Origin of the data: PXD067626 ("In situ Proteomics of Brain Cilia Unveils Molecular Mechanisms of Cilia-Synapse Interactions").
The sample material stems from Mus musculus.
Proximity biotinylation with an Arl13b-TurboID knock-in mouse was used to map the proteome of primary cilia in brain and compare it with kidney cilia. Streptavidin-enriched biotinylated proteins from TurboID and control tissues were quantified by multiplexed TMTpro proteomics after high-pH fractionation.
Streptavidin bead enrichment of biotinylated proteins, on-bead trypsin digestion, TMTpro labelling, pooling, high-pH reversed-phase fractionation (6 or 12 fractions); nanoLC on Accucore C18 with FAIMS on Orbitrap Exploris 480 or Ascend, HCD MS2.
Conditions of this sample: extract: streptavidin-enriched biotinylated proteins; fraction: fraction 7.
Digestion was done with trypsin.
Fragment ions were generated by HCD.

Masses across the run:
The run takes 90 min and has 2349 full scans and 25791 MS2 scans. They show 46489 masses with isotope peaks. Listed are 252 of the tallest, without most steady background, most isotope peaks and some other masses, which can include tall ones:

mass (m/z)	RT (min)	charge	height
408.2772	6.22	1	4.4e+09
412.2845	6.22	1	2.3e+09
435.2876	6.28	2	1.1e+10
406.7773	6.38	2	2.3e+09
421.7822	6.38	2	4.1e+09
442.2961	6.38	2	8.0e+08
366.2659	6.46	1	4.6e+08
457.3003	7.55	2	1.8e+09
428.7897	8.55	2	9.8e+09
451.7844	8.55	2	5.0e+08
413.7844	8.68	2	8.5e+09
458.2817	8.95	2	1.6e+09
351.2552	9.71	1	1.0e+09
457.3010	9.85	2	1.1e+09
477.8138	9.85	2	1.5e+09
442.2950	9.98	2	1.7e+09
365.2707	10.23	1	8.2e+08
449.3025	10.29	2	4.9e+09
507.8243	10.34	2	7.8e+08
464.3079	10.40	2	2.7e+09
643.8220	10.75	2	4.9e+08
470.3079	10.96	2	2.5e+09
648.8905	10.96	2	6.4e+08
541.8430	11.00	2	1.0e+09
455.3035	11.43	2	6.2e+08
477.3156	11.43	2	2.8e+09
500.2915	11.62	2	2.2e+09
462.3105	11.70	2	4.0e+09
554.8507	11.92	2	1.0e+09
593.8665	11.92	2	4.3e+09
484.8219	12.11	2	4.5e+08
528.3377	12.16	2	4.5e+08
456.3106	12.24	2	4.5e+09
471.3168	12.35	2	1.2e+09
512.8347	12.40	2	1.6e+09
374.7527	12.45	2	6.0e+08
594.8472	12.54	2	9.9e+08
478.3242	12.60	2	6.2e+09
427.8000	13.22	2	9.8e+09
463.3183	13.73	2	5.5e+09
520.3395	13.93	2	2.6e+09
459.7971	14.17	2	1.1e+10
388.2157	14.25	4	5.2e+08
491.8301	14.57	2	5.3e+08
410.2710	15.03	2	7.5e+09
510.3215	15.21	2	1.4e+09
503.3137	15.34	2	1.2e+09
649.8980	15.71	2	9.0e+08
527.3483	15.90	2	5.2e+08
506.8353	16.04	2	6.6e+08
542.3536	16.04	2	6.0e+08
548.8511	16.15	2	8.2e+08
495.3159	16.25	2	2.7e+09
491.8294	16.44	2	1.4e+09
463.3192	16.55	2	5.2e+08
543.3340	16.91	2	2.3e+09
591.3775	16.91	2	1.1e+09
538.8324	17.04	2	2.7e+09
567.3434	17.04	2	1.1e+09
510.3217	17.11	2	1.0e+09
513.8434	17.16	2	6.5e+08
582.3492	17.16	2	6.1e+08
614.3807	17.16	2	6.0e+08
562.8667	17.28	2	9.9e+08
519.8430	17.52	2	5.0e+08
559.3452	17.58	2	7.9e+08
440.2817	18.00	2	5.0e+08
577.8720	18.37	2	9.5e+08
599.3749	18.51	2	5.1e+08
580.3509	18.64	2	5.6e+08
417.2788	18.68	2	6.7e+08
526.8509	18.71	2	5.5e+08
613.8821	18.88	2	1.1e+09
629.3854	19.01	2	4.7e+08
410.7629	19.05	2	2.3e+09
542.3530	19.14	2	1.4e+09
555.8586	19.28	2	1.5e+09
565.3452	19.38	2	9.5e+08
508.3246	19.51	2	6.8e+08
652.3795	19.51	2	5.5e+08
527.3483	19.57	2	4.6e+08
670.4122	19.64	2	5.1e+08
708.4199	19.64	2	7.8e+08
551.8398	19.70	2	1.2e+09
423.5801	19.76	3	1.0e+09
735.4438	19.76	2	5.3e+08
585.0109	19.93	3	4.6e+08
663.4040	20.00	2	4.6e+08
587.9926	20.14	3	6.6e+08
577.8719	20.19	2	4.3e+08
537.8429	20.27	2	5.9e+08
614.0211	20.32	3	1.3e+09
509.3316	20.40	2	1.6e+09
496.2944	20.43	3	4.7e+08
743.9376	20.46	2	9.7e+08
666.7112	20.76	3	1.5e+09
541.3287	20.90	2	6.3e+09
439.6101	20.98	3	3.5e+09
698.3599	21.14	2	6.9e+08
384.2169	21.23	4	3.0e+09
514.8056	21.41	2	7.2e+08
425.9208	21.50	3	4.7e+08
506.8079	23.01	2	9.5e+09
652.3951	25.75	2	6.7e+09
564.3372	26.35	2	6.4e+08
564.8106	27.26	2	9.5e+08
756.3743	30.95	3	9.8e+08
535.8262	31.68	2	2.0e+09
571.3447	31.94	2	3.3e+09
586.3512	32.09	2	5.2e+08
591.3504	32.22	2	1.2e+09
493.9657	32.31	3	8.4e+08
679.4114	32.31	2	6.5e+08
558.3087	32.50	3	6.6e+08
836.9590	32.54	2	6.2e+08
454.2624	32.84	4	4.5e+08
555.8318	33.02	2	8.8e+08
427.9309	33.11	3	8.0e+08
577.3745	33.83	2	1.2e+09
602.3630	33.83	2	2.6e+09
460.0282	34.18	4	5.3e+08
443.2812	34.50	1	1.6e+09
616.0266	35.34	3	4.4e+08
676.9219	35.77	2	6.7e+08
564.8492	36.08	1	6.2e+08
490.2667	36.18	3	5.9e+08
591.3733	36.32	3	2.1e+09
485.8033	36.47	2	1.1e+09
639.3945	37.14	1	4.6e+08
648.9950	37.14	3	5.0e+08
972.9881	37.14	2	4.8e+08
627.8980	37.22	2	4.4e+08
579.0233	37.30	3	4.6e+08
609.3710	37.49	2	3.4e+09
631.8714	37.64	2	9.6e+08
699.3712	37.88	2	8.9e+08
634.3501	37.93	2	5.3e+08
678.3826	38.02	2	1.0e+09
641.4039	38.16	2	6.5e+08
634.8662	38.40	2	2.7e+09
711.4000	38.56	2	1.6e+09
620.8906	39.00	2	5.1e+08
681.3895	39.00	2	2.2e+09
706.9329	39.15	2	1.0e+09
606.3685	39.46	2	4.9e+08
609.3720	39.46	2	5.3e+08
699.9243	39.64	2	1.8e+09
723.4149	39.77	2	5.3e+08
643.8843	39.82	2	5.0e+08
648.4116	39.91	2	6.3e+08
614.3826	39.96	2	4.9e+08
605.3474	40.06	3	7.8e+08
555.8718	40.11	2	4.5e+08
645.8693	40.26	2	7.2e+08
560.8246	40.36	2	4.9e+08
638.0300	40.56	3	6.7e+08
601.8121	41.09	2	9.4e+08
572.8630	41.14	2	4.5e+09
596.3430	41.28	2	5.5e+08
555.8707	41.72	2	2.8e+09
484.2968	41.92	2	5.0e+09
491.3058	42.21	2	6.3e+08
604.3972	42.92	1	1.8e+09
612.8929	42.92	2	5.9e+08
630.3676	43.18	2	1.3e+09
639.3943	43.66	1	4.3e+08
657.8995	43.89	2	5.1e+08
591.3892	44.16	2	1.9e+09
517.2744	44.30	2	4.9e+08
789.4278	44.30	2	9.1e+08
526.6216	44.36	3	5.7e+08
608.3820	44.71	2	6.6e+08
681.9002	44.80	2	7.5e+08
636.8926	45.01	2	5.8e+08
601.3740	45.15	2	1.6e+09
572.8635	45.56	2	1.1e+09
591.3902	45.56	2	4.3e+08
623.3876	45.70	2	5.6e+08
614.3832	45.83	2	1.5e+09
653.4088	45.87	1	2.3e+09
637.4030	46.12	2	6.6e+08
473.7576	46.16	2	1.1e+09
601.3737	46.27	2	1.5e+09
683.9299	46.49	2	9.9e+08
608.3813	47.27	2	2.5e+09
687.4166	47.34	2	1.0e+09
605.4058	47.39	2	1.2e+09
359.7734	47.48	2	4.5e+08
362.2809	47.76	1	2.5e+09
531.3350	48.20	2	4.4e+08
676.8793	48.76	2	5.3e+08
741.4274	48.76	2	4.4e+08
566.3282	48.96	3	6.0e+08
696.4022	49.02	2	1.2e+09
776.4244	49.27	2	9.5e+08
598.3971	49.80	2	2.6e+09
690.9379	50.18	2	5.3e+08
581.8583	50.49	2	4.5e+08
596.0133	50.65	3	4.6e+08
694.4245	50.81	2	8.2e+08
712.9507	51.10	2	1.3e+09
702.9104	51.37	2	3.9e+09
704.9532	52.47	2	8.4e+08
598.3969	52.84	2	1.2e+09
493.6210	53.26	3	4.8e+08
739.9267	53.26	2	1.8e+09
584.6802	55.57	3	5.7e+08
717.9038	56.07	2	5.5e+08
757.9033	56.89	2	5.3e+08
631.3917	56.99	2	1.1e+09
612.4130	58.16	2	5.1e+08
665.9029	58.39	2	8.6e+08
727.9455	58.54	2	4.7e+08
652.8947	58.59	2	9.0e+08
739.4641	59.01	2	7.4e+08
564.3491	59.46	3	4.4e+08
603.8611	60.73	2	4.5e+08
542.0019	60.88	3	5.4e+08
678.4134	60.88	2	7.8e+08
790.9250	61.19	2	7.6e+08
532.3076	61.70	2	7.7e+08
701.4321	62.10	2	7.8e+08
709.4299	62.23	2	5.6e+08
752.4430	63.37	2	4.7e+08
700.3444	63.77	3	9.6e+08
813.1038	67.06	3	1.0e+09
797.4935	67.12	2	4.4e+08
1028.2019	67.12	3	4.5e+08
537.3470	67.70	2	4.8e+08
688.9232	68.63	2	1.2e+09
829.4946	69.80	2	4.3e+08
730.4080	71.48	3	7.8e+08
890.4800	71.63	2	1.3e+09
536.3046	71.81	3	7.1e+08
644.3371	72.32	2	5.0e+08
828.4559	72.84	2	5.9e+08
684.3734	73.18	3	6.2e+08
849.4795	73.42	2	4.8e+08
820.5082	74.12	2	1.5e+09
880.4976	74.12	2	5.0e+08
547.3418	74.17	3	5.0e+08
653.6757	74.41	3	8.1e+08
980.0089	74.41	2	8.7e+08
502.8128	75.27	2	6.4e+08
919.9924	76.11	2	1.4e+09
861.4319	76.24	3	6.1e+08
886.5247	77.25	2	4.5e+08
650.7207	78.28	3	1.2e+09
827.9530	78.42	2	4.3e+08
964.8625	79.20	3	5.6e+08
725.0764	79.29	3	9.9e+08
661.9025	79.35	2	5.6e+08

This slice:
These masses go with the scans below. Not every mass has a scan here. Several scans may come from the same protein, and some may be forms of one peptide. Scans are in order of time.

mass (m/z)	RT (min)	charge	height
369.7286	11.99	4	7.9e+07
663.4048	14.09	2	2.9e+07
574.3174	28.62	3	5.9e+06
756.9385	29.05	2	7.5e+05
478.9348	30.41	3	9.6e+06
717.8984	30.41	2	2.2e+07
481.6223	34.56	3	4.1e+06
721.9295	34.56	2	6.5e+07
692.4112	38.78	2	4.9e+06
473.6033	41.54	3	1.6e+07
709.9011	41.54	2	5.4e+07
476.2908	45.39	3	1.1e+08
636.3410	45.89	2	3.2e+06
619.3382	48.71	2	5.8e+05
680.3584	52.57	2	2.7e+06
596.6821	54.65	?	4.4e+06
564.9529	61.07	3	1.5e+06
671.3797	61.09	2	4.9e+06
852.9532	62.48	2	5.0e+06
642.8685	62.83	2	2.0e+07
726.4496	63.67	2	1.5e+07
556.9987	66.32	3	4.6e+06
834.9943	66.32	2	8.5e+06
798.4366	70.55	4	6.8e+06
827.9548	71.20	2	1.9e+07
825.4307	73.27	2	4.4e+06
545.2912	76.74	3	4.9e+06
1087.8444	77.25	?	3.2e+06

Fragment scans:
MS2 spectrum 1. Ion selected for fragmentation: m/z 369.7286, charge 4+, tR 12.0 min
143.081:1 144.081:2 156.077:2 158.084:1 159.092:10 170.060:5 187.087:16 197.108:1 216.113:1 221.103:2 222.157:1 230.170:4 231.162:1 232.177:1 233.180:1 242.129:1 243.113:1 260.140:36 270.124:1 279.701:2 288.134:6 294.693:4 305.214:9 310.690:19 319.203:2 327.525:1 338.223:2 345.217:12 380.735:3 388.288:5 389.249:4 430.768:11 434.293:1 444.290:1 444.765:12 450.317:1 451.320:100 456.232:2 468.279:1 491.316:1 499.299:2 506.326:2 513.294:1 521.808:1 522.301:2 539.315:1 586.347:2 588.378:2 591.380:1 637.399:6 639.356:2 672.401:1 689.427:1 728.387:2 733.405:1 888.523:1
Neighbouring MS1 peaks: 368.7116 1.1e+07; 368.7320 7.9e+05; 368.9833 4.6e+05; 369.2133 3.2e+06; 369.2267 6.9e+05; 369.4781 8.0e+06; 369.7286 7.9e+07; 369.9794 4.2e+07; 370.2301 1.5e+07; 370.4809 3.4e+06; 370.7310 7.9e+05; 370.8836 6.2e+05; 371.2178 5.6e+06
Labelled peaks: 451.320 is y1 +K(tmtpro) | 588.378 is y2 +H | 294.693 is y2^2 | 231.162 is b1^2 +(tmtpro)-R | 689.427 is b3 +ID | 345.217 is b3^2 | 380.735 is b4^2 +A | 888.523 is b5 +Q | 444.765 is b5^2 | 513.294 is b6^2 +H | 434.293 is y1-17 | 672.401 is b3-17 | 305.214 is cleaved tag
Call: (tmtpro)-RIDAQHK(tmtpro)
Match probability: 0.98

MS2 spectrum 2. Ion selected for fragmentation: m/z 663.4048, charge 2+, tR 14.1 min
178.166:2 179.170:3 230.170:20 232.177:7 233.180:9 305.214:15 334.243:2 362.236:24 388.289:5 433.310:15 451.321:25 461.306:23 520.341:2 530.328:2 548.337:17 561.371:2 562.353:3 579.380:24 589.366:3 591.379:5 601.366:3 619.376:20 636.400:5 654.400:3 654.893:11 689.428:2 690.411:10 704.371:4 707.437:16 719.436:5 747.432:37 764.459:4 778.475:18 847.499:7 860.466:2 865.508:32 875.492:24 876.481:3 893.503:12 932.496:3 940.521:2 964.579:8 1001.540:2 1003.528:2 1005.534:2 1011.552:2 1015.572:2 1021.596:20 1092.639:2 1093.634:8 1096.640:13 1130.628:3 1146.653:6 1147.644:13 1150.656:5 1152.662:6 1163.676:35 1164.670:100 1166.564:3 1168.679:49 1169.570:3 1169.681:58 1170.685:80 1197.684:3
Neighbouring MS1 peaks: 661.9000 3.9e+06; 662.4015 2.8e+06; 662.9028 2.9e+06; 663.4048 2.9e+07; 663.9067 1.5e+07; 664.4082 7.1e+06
Labelled peaks: 451.321 is y1 +K(tmtpro) | 579.380 is y2 +Q | 707.437 is y3 +Q | 778.475 is y4 +A | 865.508 is y5 +S | 964.579 is y6 +V | 362.236 is b1 +(tmtpro)-G | 461.306 is b2 +V | 548.337 is b3 +S | 619.376 is b4 +A | 747.432 is b5 +Q | 875.492 is b6 +Q | 561.371 is y2-18 | 562.353 is y2-17 | 689.428 is y3-18 | 690.411 is y3-17 | 847.499 is y5-18 | 530.328 is b3-18 | 601.366 is b4-18 | 334.243 is a1 | 433.310 is a2 | 520.341 is a3 | 591.379 is a4 | 719.436 is a5 | 654.400 is p-18^2 | 654.893 is p-17^2 | 305.214 is cleaved tag
Call: (tmtpro)-GVSAQQK(tmtpro)
Match probability: 0.99

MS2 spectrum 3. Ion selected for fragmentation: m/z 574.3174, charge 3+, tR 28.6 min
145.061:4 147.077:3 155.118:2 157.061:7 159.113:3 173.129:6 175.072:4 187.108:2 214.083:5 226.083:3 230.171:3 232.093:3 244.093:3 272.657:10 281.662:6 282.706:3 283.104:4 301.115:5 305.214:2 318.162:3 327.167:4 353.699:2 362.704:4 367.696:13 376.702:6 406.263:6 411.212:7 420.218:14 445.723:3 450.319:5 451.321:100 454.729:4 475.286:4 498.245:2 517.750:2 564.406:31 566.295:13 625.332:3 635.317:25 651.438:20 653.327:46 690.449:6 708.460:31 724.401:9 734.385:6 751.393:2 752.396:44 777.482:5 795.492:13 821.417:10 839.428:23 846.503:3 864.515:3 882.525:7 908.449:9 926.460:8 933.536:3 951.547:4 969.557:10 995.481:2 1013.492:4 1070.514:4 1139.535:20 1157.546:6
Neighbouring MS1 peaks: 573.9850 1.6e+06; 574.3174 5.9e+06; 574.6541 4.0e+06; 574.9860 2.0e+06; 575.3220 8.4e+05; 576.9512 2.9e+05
Labelled peaks: 451.321 is y1 +K(tmtpro) | 564.406 is y2 +I | 282.706 is y2^2 | 651.438 is y3 +S | 708.460 is y4 +G | 795.492 is y5 +S | 882.525 is y6 +S | 969.557 is y7 +S | 406.263 is b1 +(tmtpro)-T | 566.295 is b2 +C(cam) | 653.327 is b3 +S | 752.396 is b4 +V | 839.428 is b5 +S | 926.460 is b6 +S | 1013.492 is b7 +S | 1070.514 is b8 +G | 1157.546 is b9 +S | 690.449 is y4-18 | 777.482 is y5-18 | 864.515 is y6-18 | 951.547 is y7-18 | 635.317 is b3-18 | 734.385 is b4-18 | 821.417 is b5-18 | 908.449 is b6-18 | 995.481 is b7-18 | 1139.535 is b9-18 | 625.332 is a3 | 724.401 is a4 | 145.061 is internal SG | 147.077 is internal SS-28 | 157.061 is internal SS-18 | 159.113 is internal SV-28 | 175.072 is internal SS | 187.108 is internal SV | 214.083 is internal SSG-18 | 232.093 is internal SSG | 305.214 is cleaved tag
Call: (tmtpro)-TC(cam)SVSSSGSIK(tmtpro)
Match probability: 0.99

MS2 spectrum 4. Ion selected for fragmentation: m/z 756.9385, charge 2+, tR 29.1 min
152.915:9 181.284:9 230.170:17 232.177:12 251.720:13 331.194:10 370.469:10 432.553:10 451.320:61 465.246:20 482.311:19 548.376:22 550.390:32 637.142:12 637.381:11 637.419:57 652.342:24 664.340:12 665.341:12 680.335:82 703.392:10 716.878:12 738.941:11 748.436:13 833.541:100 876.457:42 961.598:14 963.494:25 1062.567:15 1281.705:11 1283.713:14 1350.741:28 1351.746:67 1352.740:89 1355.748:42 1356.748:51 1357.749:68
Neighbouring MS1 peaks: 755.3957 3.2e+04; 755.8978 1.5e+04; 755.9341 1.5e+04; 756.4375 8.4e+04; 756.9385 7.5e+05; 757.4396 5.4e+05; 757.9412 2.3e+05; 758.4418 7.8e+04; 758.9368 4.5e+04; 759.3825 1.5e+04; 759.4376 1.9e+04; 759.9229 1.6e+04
Labelled peaks: 451.320 is y1 +K(tmtpro) | 550.390 is y2 +V | 637.419 is y3 +S | 833.541 is y5 +PV | 961.598 is y6 +Q | 465.246 is b1 +(tmtpro)-C(cam) | 680.335 is b3 +SQ | 876.457 is b5 +PV | 963.494 is b6 +S | 1062.567 is b7 +V | 652.342 is a3 | 748.436 is p-17^2
Call: (tmtpro)-C(cam)SQPVSVK(tmtpro)
Match probability: 0.99

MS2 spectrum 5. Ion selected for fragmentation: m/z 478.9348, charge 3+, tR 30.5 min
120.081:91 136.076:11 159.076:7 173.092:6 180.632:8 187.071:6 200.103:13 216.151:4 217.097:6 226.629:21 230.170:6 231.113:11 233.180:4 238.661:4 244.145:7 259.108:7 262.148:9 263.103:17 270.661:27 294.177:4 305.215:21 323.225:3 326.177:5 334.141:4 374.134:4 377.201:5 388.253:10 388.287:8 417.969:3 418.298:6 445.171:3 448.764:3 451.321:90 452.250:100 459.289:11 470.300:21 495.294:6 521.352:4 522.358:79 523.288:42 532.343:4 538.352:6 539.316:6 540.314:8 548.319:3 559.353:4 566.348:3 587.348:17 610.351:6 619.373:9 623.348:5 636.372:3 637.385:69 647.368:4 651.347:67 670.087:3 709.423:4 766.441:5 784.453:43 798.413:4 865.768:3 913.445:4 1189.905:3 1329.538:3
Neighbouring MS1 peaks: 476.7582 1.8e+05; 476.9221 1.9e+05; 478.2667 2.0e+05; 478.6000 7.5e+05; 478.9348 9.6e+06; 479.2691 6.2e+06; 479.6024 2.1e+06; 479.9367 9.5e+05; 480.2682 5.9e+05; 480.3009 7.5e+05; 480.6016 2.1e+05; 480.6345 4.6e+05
Labelled peaks: 451.321 is y1 +K(tmtpro) | 522.358 is y2 +A | 637.385 is y3 +D | 784.453 is y4 +F | 452.250 is b1 +(tmtpro)-M(ox) | 523.288 is b2 +A | 651.347 is b3 +Q | 798.413 is b4 +F | 913.445 is b5 +D | 619.373 is y3-18 | 766.441 is y4-18 | 459.289 is b2-64 | 587.348 is b3-64 | 495.294 is a2 | 623.348 is a3 | 159.076 is internal DA-28 | 187.071 is internal DA | 200.103 is internal AQ | 263.103 is internal FD | 334.141 is internal FDA | 120.081 is imm F | 305.215 is cleaved tag
Call: (tmtpro)-M(ox)AQFDAK(tmtpro)
Match probability: 0.99

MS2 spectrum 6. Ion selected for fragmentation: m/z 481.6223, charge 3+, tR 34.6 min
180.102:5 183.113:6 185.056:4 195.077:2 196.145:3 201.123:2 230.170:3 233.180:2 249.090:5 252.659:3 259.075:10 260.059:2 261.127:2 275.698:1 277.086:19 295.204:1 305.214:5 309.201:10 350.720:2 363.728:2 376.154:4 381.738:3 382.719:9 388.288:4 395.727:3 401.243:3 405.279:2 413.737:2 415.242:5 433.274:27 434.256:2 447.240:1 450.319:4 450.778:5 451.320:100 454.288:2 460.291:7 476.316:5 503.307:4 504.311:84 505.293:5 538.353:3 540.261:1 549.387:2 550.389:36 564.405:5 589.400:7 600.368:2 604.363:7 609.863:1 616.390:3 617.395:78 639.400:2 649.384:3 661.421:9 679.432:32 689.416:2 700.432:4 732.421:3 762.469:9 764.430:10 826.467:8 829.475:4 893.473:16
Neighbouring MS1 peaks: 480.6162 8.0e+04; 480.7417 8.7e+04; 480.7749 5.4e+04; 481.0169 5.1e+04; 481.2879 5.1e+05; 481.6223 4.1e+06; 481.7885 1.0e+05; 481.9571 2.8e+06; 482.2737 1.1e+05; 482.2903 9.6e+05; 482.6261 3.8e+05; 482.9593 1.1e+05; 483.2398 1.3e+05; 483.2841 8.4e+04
Labelled peaks: 451.320 is y1 +K(tmtpro) | 550.389 is y2 +V | 275.698 is y2^2 | 679.432 is y3 +E | 826.467 is y4 +M(ox) | 413.737 is y4^2 | 433.274 is b1 +(tmtpro)-Q | 504.311 is b2 +A | 617.395 is b3 +L | 764.430 is b4 +M(ox) | 893.473 is b5 +E | 661.421 is y3-18 | 762.469 is y4-64 | 381.738 is y4-64^2 | 600.368 is b3-17 | 700.432 is b4-64 | 829.475 is b5-64 | 405.279 is a1 | 476.316 is a2 | 589.400 is a3 | 460.291 is p-64^3 | 249.090 is internal M(ox)E-28 | 259.075 is internal M(ox)E-18 | 261.127 is internal LM(ox) | 277.086 is internal M(ox)E | 376.154 is internal M(ox)EV | 305.214 is cleaved tag
Call: (tmtpro)-QALM(ox)EVK(tmtpro)
Match probability: 0.99

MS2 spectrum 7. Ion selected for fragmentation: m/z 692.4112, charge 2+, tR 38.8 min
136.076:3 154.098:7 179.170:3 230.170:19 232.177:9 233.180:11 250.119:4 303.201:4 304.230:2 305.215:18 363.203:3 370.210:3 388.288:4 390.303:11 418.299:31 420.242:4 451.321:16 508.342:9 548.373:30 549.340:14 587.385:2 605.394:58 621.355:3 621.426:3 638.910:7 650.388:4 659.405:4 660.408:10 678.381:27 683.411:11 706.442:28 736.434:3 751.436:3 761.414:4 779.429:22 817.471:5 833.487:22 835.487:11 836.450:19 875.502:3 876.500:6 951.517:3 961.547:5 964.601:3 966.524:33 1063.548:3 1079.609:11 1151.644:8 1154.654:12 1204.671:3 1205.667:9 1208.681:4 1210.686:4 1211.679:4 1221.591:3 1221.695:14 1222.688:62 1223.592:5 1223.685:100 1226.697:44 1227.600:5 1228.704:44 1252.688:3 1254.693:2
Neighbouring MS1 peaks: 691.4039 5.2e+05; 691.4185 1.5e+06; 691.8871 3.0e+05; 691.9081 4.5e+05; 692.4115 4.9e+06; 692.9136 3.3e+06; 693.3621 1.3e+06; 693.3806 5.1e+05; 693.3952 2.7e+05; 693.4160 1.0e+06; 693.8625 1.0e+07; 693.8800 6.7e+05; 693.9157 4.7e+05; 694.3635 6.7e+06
Labelled peaks: 451.321 is y1 +K(tmtpro) | 548.373 is y2 +P | 605.394 is y3 +G | 706.442 is y4 +T | 835.487 is y5 +E | 966.524 is y6 +M | 418.299 is b1 +(tmtpro)-L | 549.340 is b2 +M | 678.381 is b3 +E | 779.429 is b4 +T | 836.450 is b5 +G | 587.385 is y3-18 | 817.471 is y5-18 | 761.414 is b4-18 | 390.303 is a1 | 650.388 is a3 | 751.436 is a4 | 683.411 is p-18^2 | 305.215 is cleaved tag
Call: (tmtpro)-LMETGPK(tmtpro)
Match probability: 0.99

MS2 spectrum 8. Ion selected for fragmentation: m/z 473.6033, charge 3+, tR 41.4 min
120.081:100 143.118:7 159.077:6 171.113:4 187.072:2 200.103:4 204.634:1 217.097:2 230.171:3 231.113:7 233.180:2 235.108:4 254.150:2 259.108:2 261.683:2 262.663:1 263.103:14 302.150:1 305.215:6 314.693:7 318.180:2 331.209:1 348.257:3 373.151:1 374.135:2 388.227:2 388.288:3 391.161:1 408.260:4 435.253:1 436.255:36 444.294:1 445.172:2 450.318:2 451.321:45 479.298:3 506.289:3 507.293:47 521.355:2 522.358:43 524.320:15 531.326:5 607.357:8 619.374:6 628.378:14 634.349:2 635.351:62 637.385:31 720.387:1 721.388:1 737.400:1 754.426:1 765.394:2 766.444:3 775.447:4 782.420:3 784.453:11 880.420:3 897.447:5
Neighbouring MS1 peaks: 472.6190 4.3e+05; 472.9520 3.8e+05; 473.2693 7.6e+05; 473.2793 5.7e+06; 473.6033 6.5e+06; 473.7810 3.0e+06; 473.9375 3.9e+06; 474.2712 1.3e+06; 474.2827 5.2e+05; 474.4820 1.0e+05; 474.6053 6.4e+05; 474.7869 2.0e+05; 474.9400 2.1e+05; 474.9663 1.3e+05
Compared with scan 5, the neutral mass is about 15.99 Da lighter. Recurring here: that scan's y1, y2, y3 and y4. Shifted by that mass: scan 5's b1 to 436.255, b2 to 507.293, b3 to 635.351, b4 to 782.420, b5 to 897.447.
Labelled peaks: 451.321 is y1 +K(tmtpro) | 522.358 is y2 +A | 261.683 is y2^2 | 637.385 is y3 +D | 784.453 is y4 +F | 436.255 is b1 +(tmtpro)-M | 507.293 is b2 +A | 635.351 is b3 +Q | 782.420 is b4 +F | 897.447 is b5 +D | 619.374 is y3-18 | 766.444 is y4-18 | 765.394 is b4-17 | 880.420 is b5-17 | 408.260 is a1 | 479.298 is a2 | 607.357 is a3 | 754.426 is a4 | 159.077 is internal DA-28 | 187.072 is internal DA | 200.103 is internal AQ | 235.108 is internal FD-28 | 263.103 is internal FD | 391.161 is internal QFD | 120.081 is imm F | 305.215 is cleaved tag
Call: (tmtpro)-MAQFDAK(tmtpro)
Match probability: 0.99

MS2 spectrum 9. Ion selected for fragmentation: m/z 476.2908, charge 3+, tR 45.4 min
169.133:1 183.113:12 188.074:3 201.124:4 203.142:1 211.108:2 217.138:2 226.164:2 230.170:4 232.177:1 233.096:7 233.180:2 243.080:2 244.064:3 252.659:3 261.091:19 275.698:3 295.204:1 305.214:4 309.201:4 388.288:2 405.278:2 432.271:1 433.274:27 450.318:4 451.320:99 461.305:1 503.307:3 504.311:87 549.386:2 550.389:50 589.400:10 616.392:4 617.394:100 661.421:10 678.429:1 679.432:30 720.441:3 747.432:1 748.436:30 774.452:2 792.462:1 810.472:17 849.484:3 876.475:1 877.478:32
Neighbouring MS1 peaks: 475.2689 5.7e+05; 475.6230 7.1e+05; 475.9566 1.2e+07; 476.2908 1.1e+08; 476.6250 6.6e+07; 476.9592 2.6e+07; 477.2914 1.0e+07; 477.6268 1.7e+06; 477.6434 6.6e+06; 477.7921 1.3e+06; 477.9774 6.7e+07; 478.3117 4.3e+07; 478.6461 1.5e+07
Compared with scan 6, the neutral mass is about 15.99 Da lighter. Recurring here: that scan's b1, b2, b3, y1, y2, y2^2 and y3. Shifted by that mass: scan 6's b4 to 748.436, b5 to 877.478, y4 to 810.472.
Labelled peaks: 451.320 is y1 +K(tmtpro) | 226.164 is y1^2 | 550.389 is y2 +V | 275.698 is y2^2 | 679.432 is y3 +E | 810.472 is y4 +M | 433.274 is b1 +(tmtpro)-Q | 504.311 is b2 +A | 617.394 is b3 +L | 748.436 is b4 +M | 877.478 is b5 +E | 661.421 is y3-18 | 792.462 is y4-18 | 405.278 is a1 | 589.400 is a3 | 720.441 is a4 | 849.484 is a5 | 233.096 is internal ME-28 | 243.080 is internal ME-18 | 261.091 is internal ME | 305.214 is cleaved tag
Call: (tmtpro)-QALMEVK(tmtpro)
Match probability: 0.99

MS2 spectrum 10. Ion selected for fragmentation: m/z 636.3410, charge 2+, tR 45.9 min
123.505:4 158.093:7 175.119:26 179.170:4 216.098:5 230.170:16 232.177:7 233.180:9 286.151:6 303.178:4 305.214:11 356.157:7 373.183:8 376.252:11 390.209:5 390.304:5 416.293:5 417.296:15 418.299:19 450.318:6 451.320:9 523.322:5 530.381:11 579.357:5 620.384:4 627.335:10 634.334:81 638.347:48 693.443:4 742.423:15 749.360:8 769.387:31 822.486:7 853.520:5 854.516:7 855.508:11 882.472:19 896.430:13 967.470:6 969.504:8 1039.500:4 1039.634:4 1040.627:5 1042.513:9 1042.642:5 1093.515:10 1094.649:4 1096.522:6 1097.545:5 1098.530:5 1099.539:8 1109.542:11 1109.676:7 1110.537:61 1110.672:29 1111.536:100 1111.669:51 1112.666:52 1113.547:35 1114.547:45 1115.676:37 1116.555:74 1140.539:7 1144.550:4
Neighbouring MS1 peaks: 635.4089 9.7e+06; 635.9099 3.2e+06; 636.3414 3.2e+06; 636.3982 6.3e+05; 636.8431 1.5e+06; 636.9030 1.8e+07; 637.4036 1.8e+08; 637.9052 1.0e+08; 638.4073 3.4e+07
Labelled peaks: 175.119 is y1 +R | 303.178 is y2 +Q | 390.209 is y3 +S | 634.334 is y5 +MI | 749.360 is y6 +D | 896.430 is y7 +F | 376.252 is b1 +(tmtpro)-A | 523.322 is b2 +F | 638.347 is b3 +D | 769.387 is b4 +M | 882.472 is b5 +I | 969.504 is b6 +S | 158.093 is y1-17 | 286.151 is y2-17 | 373.183 is y3-17 | 627.335 is p-18^2 | 305.214 is cleaved tag
Call: (tmtpro)-AFDMISQR
Match probability: 0.99

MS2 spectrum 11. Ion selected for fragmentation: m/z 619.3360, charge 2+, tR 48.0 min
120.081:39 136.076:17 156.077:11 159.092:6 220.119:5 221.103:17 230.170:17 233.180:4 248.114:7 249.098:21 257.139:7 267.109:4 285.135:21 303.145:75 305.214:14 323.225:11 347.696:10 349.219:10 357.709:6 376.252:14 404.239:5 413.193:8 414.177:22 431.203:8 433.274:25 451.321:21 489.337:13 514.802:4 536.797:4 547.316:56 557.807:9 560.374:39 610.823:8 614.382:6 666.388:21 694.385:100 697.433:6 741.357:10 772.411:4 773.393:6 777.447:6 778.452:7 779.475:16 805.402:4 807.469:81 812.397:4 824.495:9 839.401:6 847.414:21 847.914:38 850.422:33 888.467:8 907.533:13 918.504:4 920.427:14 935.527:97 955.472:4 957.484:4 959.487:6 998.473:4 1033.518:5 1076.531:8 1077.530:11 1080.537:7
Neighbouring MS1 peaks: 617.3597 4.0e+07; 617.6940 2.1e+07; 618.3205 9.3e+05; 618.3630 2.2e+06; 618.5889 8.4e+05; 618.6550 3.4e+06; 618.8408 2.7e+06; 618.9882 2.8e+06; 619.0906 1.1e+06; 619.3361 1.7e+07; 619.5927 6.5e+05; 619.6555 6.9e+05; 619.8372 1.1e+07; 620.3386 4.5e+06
Labelled peaks: 303.145 is y2 +HF | 431.203 is y3 +Q | 805.402 is y6 +NFI | 433.274 is b1 +(tmtpro)-Q | 547.316 is b2 +N | 694.385 is b3 +F | 807.469 is b4 +I | 935.527 is b5 +Q | 536.797 is b6^2 +H | 285.135 is y2-18 | 413.193 is y3-18 | 414.177 is y3-17 | 918.504 is b5-17 | 666.388 is a3 | 779.475 is a4 | 907.533 is a5 | 610.823 is p-17^2 | 120.081 is imm F | 305.214 is cleaved tag
Call: (tmtpro)-QNFIQHF
Match probability: 0.99

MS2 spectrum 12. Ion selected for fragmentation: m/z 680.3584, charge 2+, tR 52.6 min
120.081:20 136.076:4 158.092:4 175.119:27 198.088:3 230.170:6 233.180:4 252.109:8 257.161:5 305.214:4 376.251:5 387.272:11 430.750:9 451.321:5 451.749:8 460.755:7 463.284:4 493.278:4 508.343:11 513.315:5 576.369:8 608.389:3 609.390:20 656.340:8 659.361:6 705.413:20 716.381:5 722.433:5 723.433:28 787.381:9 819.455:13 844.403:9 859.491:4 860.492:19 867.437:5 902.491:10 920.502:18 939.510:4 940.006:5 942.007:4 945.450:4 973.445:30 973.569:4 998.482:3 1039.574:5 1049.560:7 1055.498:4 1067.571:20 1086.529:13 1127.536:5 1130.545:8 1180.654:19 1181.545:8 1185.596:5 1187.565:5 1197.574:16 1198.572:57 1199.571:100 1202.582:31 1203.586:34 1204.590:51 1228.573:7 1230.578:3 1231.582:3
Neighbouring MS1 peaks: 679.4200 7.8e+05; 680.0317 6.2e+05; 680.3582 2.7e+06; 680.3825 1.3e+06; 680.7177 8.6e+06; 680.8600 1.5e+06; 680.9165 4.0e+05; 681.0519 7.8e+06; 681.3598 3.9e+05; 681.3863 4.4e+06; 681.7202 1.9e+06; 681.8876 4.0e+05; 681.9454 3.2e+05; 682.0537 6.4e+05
Labelled peaks: 175.119 is y1 +R | 387.272 is y3 +LV | 867.437 is y7 | 998.482 is y8 +M | 493.278 is b2 +(tmtpro)-GM | 656.340 is b3 +Y | 787.381 is b4 +M | 844.403 is b5 +G | 973.445 is b6 +E | 1086.529 is b7 +L | 1185.596 is b8 +V | 158.092 is y1-17 | 257.161 is y2-17 | 945.450 is a6 | 136.076 is imm Y | 305.214 is cleaved tag
Call: (tmtpro)-GMYMGELVR
Match probability: 0.99

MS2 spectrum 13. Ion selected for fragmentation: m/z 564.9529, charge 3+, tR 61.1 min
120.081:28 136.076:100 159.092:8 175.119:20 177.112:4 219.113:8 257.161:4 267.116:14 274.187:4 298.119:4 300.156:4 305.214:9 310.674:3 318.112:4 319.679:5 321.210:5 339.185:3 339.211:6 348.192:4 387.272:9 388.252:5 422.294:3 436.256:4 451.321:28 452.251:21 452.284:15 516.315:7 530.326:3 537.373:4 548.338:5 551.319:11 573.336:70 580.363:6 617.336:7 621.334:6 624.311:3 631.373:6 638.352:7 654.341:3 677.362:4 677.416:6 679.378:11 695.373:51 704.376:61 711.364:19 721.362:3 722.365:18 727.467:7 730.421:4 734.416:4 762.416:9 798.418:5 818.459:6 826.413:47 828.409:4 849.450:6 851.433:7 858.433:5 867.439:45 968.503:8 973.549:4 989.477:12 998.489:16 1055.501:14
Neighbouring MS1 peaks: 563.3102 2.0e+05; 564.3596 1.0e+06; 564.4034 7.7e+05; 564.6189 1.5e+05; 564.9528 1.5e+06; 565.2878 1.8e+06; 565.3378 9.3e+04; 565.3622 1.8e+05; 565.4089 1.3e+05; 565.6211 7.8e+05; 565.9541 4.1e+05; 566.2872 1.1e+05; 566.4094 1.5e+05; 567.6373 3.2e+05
Compared with scan 12, this peptide measures about 333.13 Da heavier. Recurring here: scan 12's y1, y3, y7 and y8. Moved by the same mass: scan 12's b2 to 826.413 (b5 here), b3 to 989.477 (b6 here).
Labelled peaks: 175.119 is y1 +R | 274.187 is y2 +V | 387.272 is y3 +L | 516.315 is y4 +E | 573.336 is y5 +G | 704.376 is y6 +M | 867.439 is y7 +Y | 998.489 is y8 +M | 1055.501 is y9 +G | 452.251 is b1 +(tmtpro)-M(ox) | 551.319 is b2 +V | 638.352 is b3 +S | 695.373 is b4 +G | 826.413 is b5 +M | 989.477 is b6 +Y | 257.161 is y2-17 | 631.373 is b4-64 | 677.362 is b4-18 | 762.416 is b5-64 | 798.418 is a5 | 300.156 is internal GEL | 318.112 is internal MGE | 136.076 is imm Y | 305.214 is cleaved tag
Call: (tmtpro)-M(ox)VSGMYMGELVR
Match probability: 0.99

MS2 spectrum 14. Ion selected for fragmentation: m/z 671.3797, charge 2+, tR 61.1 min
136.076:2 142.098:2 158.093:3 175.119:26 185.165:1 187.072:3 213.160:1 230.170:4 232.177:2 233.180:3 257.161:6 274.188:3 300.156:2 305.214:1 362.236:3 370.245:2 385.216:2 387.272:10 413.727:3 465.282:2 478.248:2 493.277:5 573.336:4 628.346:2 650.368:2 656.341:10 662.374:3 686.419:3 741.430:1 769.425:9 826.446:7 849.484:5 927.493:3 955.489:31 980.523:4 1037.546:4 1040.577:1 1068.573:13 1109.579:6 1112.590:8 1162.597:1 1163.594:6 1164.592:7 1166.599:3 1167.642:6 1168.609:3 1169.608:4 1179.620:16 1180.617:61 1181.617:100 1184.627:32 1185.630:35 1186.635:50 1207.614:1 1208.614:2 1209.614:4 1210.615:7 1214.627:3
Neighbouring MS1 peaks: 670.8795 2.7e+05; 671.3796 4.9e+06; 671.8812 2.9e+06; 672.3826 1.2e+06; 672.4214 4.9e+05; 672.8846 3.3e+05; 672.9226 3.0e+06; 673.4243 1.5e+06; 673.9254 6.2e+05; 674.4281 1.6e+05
Labelled peaks: 175.119 is y1 +R | 274.188 is y2 +V | 387.272 is y3 +I | 573.336 is y5 +GE | 686.419 is y6 +L | 849.484 is y7 +Y | 980.523 is y8 +M | 362.236 is b1 +(tmtpro)-G | 493.277 is b2 +M | 656.341 is b3 +Y | 769.425 is b4 +L | 826.446 is b5 +G | 955.489 is b6 +E | 1068.573 is b7 +I | 1167.642 is b8 +V | 158.093 is y1-17 | 257.161 is y2-17 | 370.245 is y3-17 | 465.282 is a2 | 628.346 is a3 | 741.430 is a4 | 927.493 is a6 | 1040.577 is a7 | 662.374 is p-18^2 | 300.156 is internal LGE | 136.076 is imm Y | 305.214 is cleaved tag
Call: (tmtpro)-GMYLGEIVR
Match probability: 0.99

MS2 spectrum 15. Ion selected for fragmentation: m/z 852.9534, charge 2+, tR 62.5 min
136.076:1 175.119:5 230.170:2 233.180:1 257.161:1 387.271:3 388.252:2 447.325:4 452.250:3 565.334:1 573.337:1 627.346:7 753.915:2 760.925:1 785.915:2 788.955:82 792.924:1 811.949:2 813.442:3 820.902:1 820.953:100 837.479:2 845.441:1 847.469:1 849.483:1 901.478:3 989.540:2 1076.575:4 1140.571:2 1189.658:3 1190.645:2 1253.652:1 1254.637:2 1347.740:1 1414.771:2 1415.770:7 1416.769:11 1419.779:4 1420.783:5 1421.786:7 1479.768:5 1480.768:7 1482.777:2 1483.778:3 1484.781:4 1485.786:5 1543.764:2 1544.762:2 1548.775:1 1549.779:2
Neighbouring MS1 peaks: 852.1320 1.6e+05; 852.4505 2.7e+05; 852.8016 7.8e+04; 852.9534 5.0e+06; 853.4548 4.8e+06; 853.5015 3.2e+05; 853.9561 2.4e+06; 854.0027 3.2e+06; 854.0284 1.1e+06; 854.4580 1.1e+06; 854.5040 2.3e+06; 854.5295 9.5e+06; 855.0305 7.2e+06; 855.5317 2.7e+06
Relative to scan 14, this peptide measures about 363.15 Da heavier. The peaks in common include scan 14's y1, y3, y5 and y7.
Labelled peaks: 175.119 is y1 +R | 387.271 is y3 +IV | 573.337 is y5 +GE | 849.483 is y7 +YL | 1140.571 is y10 +SGM(ox) | 1253.652 is y11 +I | 452.250 is b1 +(tmtpro)-M(ox) | 565.334 is b2 +I | 257.161 is y2-17 | 989.540 is y9-64 | 1076.575 is y10-64 | 1189.658 is y11-64 | 1254.637 is b9-64 | 820.953 is p-64^2 | 136.076 is imm Y
Call: (tmtpro)-M(ox)ISGM(ox)YLGEIVR
Match probability: 0.90

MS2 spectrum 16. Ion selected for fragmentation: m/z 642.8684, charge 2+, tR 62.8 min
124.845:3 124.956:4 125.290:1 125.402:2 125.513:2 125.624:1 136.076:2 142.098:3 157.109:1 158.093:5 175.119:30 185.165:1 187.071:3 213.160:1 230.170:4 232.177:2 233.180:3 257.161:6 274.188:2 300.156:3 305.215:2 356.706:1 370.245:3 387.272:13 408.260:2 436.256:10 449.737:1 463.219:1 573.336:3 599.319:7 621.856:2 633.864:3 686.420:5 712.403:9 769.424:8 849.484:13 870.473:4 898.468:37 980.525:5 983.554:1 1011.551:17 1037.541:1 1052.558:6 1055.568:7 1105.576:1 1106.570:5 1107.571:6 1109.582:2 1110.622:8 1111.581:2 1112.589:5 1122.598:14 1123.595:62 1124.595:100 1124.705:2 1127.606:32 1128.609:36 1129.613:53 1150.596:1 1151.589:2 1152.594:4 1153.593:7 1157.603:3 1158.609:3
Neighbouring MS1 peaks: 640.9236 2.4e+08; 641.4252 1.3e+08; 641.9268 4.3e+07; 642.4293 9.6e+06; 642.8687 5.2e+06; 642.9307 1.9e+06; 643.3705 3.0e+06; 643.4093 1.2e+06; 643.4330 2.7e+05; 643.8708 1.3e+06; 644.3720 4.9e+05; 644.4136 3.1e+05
Compared with scan 14, this peptide measures about 57.02 Da lighter. Recurring here: that scan's y1, y2, y3, y5, y6 and y7. Moved by the same mass: that scan's b2 to 436.256 (b1 here), b3 to 599.319 (b2 here), b4 to 712.403 (b3 here), b5 to 769.424 (b4 here), b6 to 898.468 (b5 here).
Labelled peaks: 175.119 is y1 +R | 274.188 is y2 +V | 387.272 is y3 +I | 573.336 is y5 +GE | 686.420 is y6 +L | 849.484 is y7 +Y | 436.256 is b1 +(tmtpro)-M | 599.319 is b2 +Y | 712.403 is b3 +L | 769.424 is b4 +G | 898.468 is b5 +E | 1011.551 is b6 +I | 1110.622 is b7 +V | 157.109 is y1-18 | 158.093 is y1-17 | 257.161 is y2-17 | 370.245 is y3-17 | 408.260 is a1 | 870.473 is a5 | 983.554 is a6 | 633.864 is p-18^2 | 300.156 is internal LGE | 463.219 is internal YLGE | 136.076 is imm Y | 305.215 is cleaved tag
Call: (tmtpro)-MYLGEIVR
Match probability: 0.99

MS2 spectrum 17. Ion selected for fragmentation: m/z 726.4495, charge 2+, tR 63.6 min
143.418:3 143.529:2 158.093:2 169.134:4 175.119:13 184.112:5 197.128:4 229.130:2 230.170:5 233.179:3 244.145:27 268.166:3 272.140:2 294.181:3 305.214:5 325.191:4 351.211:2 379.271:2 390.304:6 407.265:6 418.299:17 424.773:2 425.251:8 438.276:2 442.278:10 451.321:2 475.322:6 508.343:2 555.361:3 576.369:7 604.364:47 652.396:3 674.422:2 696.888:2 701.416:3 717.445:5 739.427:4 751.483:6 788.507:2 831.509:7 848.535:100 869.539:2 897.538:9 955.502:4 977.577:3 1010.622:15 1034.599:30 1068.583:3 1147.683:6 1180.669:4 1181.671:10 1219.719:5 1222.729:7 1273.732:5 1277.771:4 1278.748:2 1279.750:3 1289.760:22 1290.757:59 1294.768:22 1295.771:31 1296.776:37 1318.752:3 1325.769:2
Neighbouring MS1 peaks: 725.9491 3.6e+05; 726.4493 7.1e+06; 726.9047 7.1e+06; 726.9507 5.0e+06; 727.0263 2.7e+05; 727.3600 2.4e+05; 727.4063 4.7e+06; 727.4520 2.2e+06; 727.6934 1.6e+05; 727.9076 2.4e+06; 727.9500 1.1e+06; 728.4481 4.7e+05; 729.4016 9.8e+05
Labelled peaks: 175.119 is y1 +R | 442.278 is y4 +PVA | 555.361 is y5 +L | 751.483 is y7 +PV | 848.535 is y8 +P | 424.773 is y8^2 | 977.577 is y9 +E | 1034.599 is y10 +G | 418.299 is b1 +(tmtpro)-L | 475.322 is b2 +G | 604.364 is b3 +E | 701.416 is b4 +P | 897.538 is b6 +PV | 1010.622 is b7 +L | 1277.771 is b10 +PVA | 158.093 is y1-17 | 229.130 is y2-17 | 425.251 is y4-17 | 831.509 is y8-17 | 390.304 is a1 | 576.369 is a3 | 869.539 is a6 | 717.445 is p-18^2 | 169.134 is internal PV-28 | 197.128 is internal PV | 268.166 is internal PVA | 294.181 is internal PPV | 407.265 is internal PPVL | 305.214 is cleaved tag
Call: (tmtpro)-LGEPPVLPVAR
Match probability: 0.99

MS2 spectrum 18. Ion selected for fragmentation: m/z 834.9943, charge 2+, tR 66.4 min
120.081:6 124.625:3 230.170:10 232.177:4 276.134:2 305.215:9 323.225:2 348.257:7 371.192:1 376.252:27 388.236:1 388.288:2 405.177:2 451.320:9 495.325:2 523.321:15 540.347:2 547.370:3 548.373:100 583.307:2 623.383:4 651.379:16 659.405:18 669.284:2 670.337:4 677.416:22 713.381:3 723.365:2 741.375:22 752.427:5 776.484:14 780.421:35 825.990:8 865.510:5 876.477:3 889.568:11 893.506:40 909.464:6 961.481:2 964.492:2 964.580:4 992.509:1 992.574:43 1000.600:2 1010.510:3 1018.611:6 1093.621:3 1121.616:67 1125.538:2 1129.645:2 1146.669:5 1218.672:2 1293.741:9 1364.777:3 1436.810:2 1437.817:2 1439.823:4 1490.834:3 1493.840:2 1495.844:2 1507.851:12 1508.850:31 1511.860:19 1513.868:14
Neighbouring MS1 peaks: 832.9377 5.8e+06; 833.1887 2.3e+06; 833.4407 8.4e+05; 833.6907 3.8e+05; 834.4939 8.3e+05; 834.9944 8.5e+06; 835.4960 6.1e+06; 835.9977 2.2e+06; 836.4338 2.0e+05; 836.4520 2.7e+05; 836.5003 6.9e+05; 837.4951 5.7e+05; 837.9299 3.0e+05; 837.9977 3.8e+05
Labelled peaks: 451.320 is y1 +K(tmtpro) | 548.373 is y2 +P | 677.416 is y3 +E | 776.484 is y4 +V | 889.568 is y5 +L | 1018.611 is y6 +E | 1146.669 is y7 +Q | 1293.741 is y8 +F | 376.252 is b1 +(tmtpro)-A | 523.321 is b2 +F | 651.379 is b3 +Q | 780.421 is b4 +E | 893.506 is b5 +L | 992.574 is b6 +V | 1121.616 is b7 +E | 1218.672 is b8 +P | 659.405 is y3-18 | 1000.600 is y6-18 | 1129.645 is y7-17 | 876.477 is b5-17 | 348.257 is a1 | 495.325 is a2 | 623.383 is a3 | 752.427 is a4 | 865.510 is a5 | 964.580 is a6 | 1093.621 is a7 | 825.990 is p-18^2 | 276.134 is internal FQ | 371.192 is internal QEL | 405.177 is internal FQE | 120.081 is imm F | 305.215 is cleaved tag
Call: (tmtpro)-AFQELVEPK(tmtpro)
Match probability: 0.99

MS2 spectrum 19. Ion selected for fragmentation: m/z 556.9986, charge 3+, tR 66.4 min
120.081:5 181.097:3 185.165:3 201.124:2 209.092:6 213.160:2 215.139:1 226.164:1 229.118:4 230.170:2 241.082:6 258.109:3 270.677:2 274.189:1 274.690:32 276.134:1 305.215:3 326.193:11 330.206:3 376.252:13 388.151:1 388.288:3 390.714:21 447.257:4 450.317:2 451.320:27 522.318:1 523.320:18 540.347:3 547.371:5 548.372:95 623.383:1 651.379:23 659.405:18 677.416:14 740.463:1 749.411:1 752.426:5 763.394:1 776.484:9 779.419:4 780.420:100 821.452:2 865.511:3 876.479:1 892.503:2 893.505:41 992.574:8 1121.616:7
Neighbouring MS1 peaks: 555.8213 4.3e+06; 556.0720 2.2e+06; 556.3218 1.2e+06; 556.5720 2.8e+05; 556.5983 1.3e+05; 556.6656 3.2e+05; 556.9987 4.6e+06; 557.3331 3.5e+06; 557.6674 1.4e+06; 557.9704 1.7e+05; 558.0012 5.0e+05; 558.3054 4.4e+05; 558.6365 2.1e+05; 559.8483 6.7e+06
The same neutral mass as scan 18, at another charge and at about the same time. The peaks in common include that scan's b4, b5, b6, b7, y1, y2, y3 and y4.
Labelled peaks: 451.320 is y1 +K(tmtpro) | 226.164 is y1^2 | 548.372 is y2 +P | 274.690 is y2^2 | 677.416 is y3 +E | 776.484 is y4 +V | 376.252 is b1 +(tmtpro)-A | 523.320 is b2 +F | 651.379 is b3 +Q | 780.420 is b4 +E | 893.505 is b5 +L | 992.574 is b6 +V | 1121.616 is b7 +E | 659.405 is y3-18 | 330.206 is y3-18^2 | 763.394 is b4-17 | 876.479 is b5-17 | 623.383 is a3 | 752.426 is a4 | 865.511 is a5 | 185.165 is internal LV-28 | 201.124 is internal VE-28 | 213.160 is internal LV | 229.118 is internal VE | 258.109 is internal QE | 276.134 is internal FQ | 120.081 is imm F | 305.215 is cleaved tag
Call: (tmtpro)-AFQELVEPK(tmtpro)
Match probability: 0.99

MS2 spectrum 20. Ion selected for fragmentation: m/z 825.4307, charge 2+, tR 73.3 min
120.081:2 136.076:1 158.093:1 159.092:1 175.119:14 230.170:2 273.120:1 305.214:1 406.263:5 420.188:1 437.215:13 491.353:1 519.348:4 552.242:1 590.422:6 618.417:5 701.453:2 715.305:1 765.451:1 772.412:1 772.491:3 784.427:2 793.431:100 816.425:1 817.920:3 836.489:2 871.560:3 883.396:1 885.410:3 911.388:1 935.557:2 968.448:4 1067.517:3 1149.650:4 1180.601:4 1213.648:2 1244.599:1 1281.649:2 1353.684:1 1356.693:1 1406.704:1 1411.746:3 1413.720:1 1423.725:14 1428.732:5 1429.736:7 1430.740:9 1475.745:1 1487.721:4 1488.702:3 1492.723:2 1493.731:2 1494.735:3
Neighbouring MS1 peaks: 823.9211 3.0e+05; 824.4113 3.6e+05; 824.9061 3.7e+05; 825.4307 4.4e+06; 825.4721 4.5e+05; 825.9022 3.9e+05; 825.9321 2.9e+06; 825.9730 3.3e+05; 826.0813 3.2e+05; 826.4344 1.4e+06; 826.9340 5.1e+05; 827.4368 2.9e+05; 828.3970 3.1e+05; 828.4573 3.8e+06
Labelled peaks: 175.119 is y1 +R | 437.215 is y3 +FD | 552.242 is y4 +D | 715.305 is y5 +Y | 885.410 is y7 +AV | 1244.599 is y10 +LVM(ox) | 406.263 is b1 +(tmtpro)-T | 519.348 is b2 +L | 618.417 is b3 +V | 765.451 is b4 +M(ox) | 836.489 is b5 +A | 935.557 is b6 +V | 1213.648 is b8 +YD | 1475.745 is b10 +FD | 158.093 is y1-17 | 273.120 is y2-17 | 420.188 is y3-17 | 968.448 is y8-64 | 1067.517 is y9-64 | 1180.601 is y10-64 | 701.453 is b4-64 | 772.491 is b5-64 | 871.560 is b6-64 | 1149.650 is b8-64 | 1411.746 is b10-64 | 491.353 is a2 | 590.422 is a3 | 793.431 is p-64^2 | 816.425 is p-18^2 | 120.081 is imm F | 136.076 is imm Y | 305.214 is cleaved tag
Call: (tmtpro)-TLVM(ox)AVYDFDR
Match probability: 0.99

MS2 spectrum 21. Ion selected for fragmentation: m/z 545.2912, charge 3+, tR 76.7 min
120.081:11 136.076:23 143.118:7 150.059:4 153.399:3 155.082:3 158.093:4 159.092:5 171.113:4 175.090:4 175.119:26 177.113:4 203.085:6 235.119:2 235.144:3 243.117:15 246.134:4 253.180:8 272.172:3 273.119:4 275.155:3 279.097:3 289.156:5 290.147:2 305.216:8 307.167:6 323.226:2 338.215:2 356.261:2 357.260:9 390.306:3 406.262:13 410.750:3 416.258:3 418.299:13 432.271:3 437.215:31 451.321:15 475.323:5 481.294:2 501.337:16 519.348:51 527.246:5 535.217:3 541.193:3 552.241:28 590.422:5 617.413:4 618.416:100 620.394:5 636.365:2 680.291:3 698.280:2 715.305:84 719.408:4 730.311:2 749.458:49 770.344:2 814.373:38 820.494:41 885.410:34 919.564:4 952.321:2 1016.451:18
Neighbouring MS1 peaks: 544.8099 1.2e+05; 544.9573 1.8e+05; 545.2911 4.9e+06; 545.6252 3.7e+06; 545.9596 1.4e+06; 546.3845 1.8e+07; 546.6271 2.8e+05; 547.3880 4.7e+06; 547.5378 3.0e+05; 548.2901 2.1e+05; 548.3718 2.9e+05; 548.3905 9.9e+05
Compared with scan 20, this peptide measures about 16.00 Da lighter. The peaks in common include scan 20's b1, b2, b3, y1, y3, y4, y5 and y7. Shifted by that mass: that scan's b4 to 749.458, b5 to 820.494, b6 to 919.564.
Labelled peaks: 175.119 is y1 +R | 290.147 is y2 +D | 437.215 is y3 +F | 552.241 is y4 +D | 715.305 is y5 +Y | 814.373 is y6 +V | 885.410 is y7 +A | 1016.451 is y8 +M | 406.262 is b1 +(tmtpro)-T | 519.348 is b2 +L | 618.416 is b3 +V | 749.458 is b4 +M | 820.494 is b5 +A | 919.564 is b6 +V | 158.093 is y1-17 | 273.119 is y2-17 | 535.217 is y4-17 | 698.280 is y5-17 | 501.337 is b2-18 | 590.422 is a3 | 143.118 is internal AV-28 | 171.113 is internal AV | 175.090 is internal MA-28 | 203.085 is internal MA | 279.097 is internal YD | 541.193 is internal YDFD | 120.081 is imm F | 136.076 is imm Y | 305.216 is cleaved tag
Call: (tmtpro)-TLVMAVYDFDR
Match probability: 0.99

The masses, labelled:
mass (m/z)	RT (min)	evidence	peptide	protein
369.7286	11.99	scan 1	(tmtpro)-RIDAQHK(tmtpro)	Pccb
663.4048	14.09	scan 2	(tmtpro)-GVSAQQK(tmtpro)	Elfn2
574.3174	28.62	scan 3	(tmtpro)-TC(cam)SVSSSGSIK(tmtpro)	Elfn2
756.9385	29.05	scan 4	(tmtpro)-C(cam)SQPVSVK(tmtpro)	Pccb
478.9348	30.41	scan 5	(tmtpro)-M(ox)AQFDAK(tmtpro)	Eef1g
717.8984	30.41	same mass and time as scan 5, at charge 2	(tmtpro)-M(ox)AQFDAK(tmtpro)	Eef1g
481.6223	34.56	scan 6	(tmtpro)-QALM(ox)EVK(tmtpro)	Hk1
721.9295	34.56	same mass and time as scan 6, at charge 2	(tmtpro)-QALM(ox)EVK(tmtpro)	Hk1
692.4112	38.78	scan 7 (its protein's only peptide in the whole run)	(tmtpro)-LMETGPK(tmtpro)	Mgll (rests on one peptide)
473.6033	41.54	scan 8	(tmtpro)-MAQFDAK(tmtpro)	Eef1g
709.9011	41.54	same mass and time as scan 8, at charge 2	(tmtpro)-MAQFDAK(tmtpro)	Eef1g
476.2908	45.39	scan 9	(tmtpro)-QALMEVK(tmtpro)	Hk1
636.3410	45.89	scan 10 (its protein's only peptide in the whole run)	(tmtpro)-AFDMISQR	Gipc1 (rests on one peptide)
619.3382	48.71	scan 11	(tmtpro)-QNFIQHF	Fdps
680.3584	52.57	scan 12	(tmtpro)-GMYMGELVR	Hk1 (or a close relative)
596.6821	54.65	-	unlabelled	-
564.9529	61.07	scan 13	(tmtpro)-M(ox)VSGMYMGELVR	Hk1
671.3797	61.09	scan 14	(tmtpro)-GMYLGEIVR	Hk1 (or a close relative)
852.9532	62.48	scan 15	(tmtpro)-M(ox)ISGM(ox)YLGEIVR	Hk1 (or a close relative)
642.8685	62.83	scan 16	(tmtpro)-MYLGEIVR	Hk1 (or a close relative)
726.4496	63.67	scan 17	(tmtpro)-LGEPPVLPVAR	Elfn2
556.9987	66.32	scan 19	(tmtpro)-AFQELVEPK(tmtpro)	Fdps
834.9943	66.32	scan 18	(tmtpro)-AFQELVEPK(tmtpro)	Fdps
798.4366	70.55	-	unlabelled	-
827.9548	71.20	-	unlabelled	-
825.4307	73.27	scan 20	(tmtpro)-TLVM(ox)AVYDFDR	Syt1
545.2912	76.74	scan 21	(tmtpro)-TLVMAVYDFDR	Syt1
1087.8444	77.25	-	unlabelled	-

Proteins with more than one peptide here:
- Scans 1 and 4: 2 peptides of Propionyl-CoA carboxylase beta chain, mitochondrial (Pccb, Q99MN9). These scans cover residues 31-38 and 56-62 of its 541 residues.
- Scans 2, 3 and 17: 3 peptides of Protein phosphatase 1 regulatory subunit 29 (Elfn2, Q68FM6). These scans cover residues 459-469, 631-641 and 816-822 of its 823 residues.
- Scans 6, 9, 12, 13, 14, 15 and 16: 6 peptides of Hexokinase-1 (Hk1, P17710). These scans cover residues 352-363, 538-544 and 800-811 of its 974 residues. 4 of the peptides could also come from a close relative.
- Scans 11, 18 and 19: 2 peptides of Farnesyl pyrophosphate synthase (Fdps, Q920E5). These scans cover residues 15-21 and 67-75 of its 353 residues.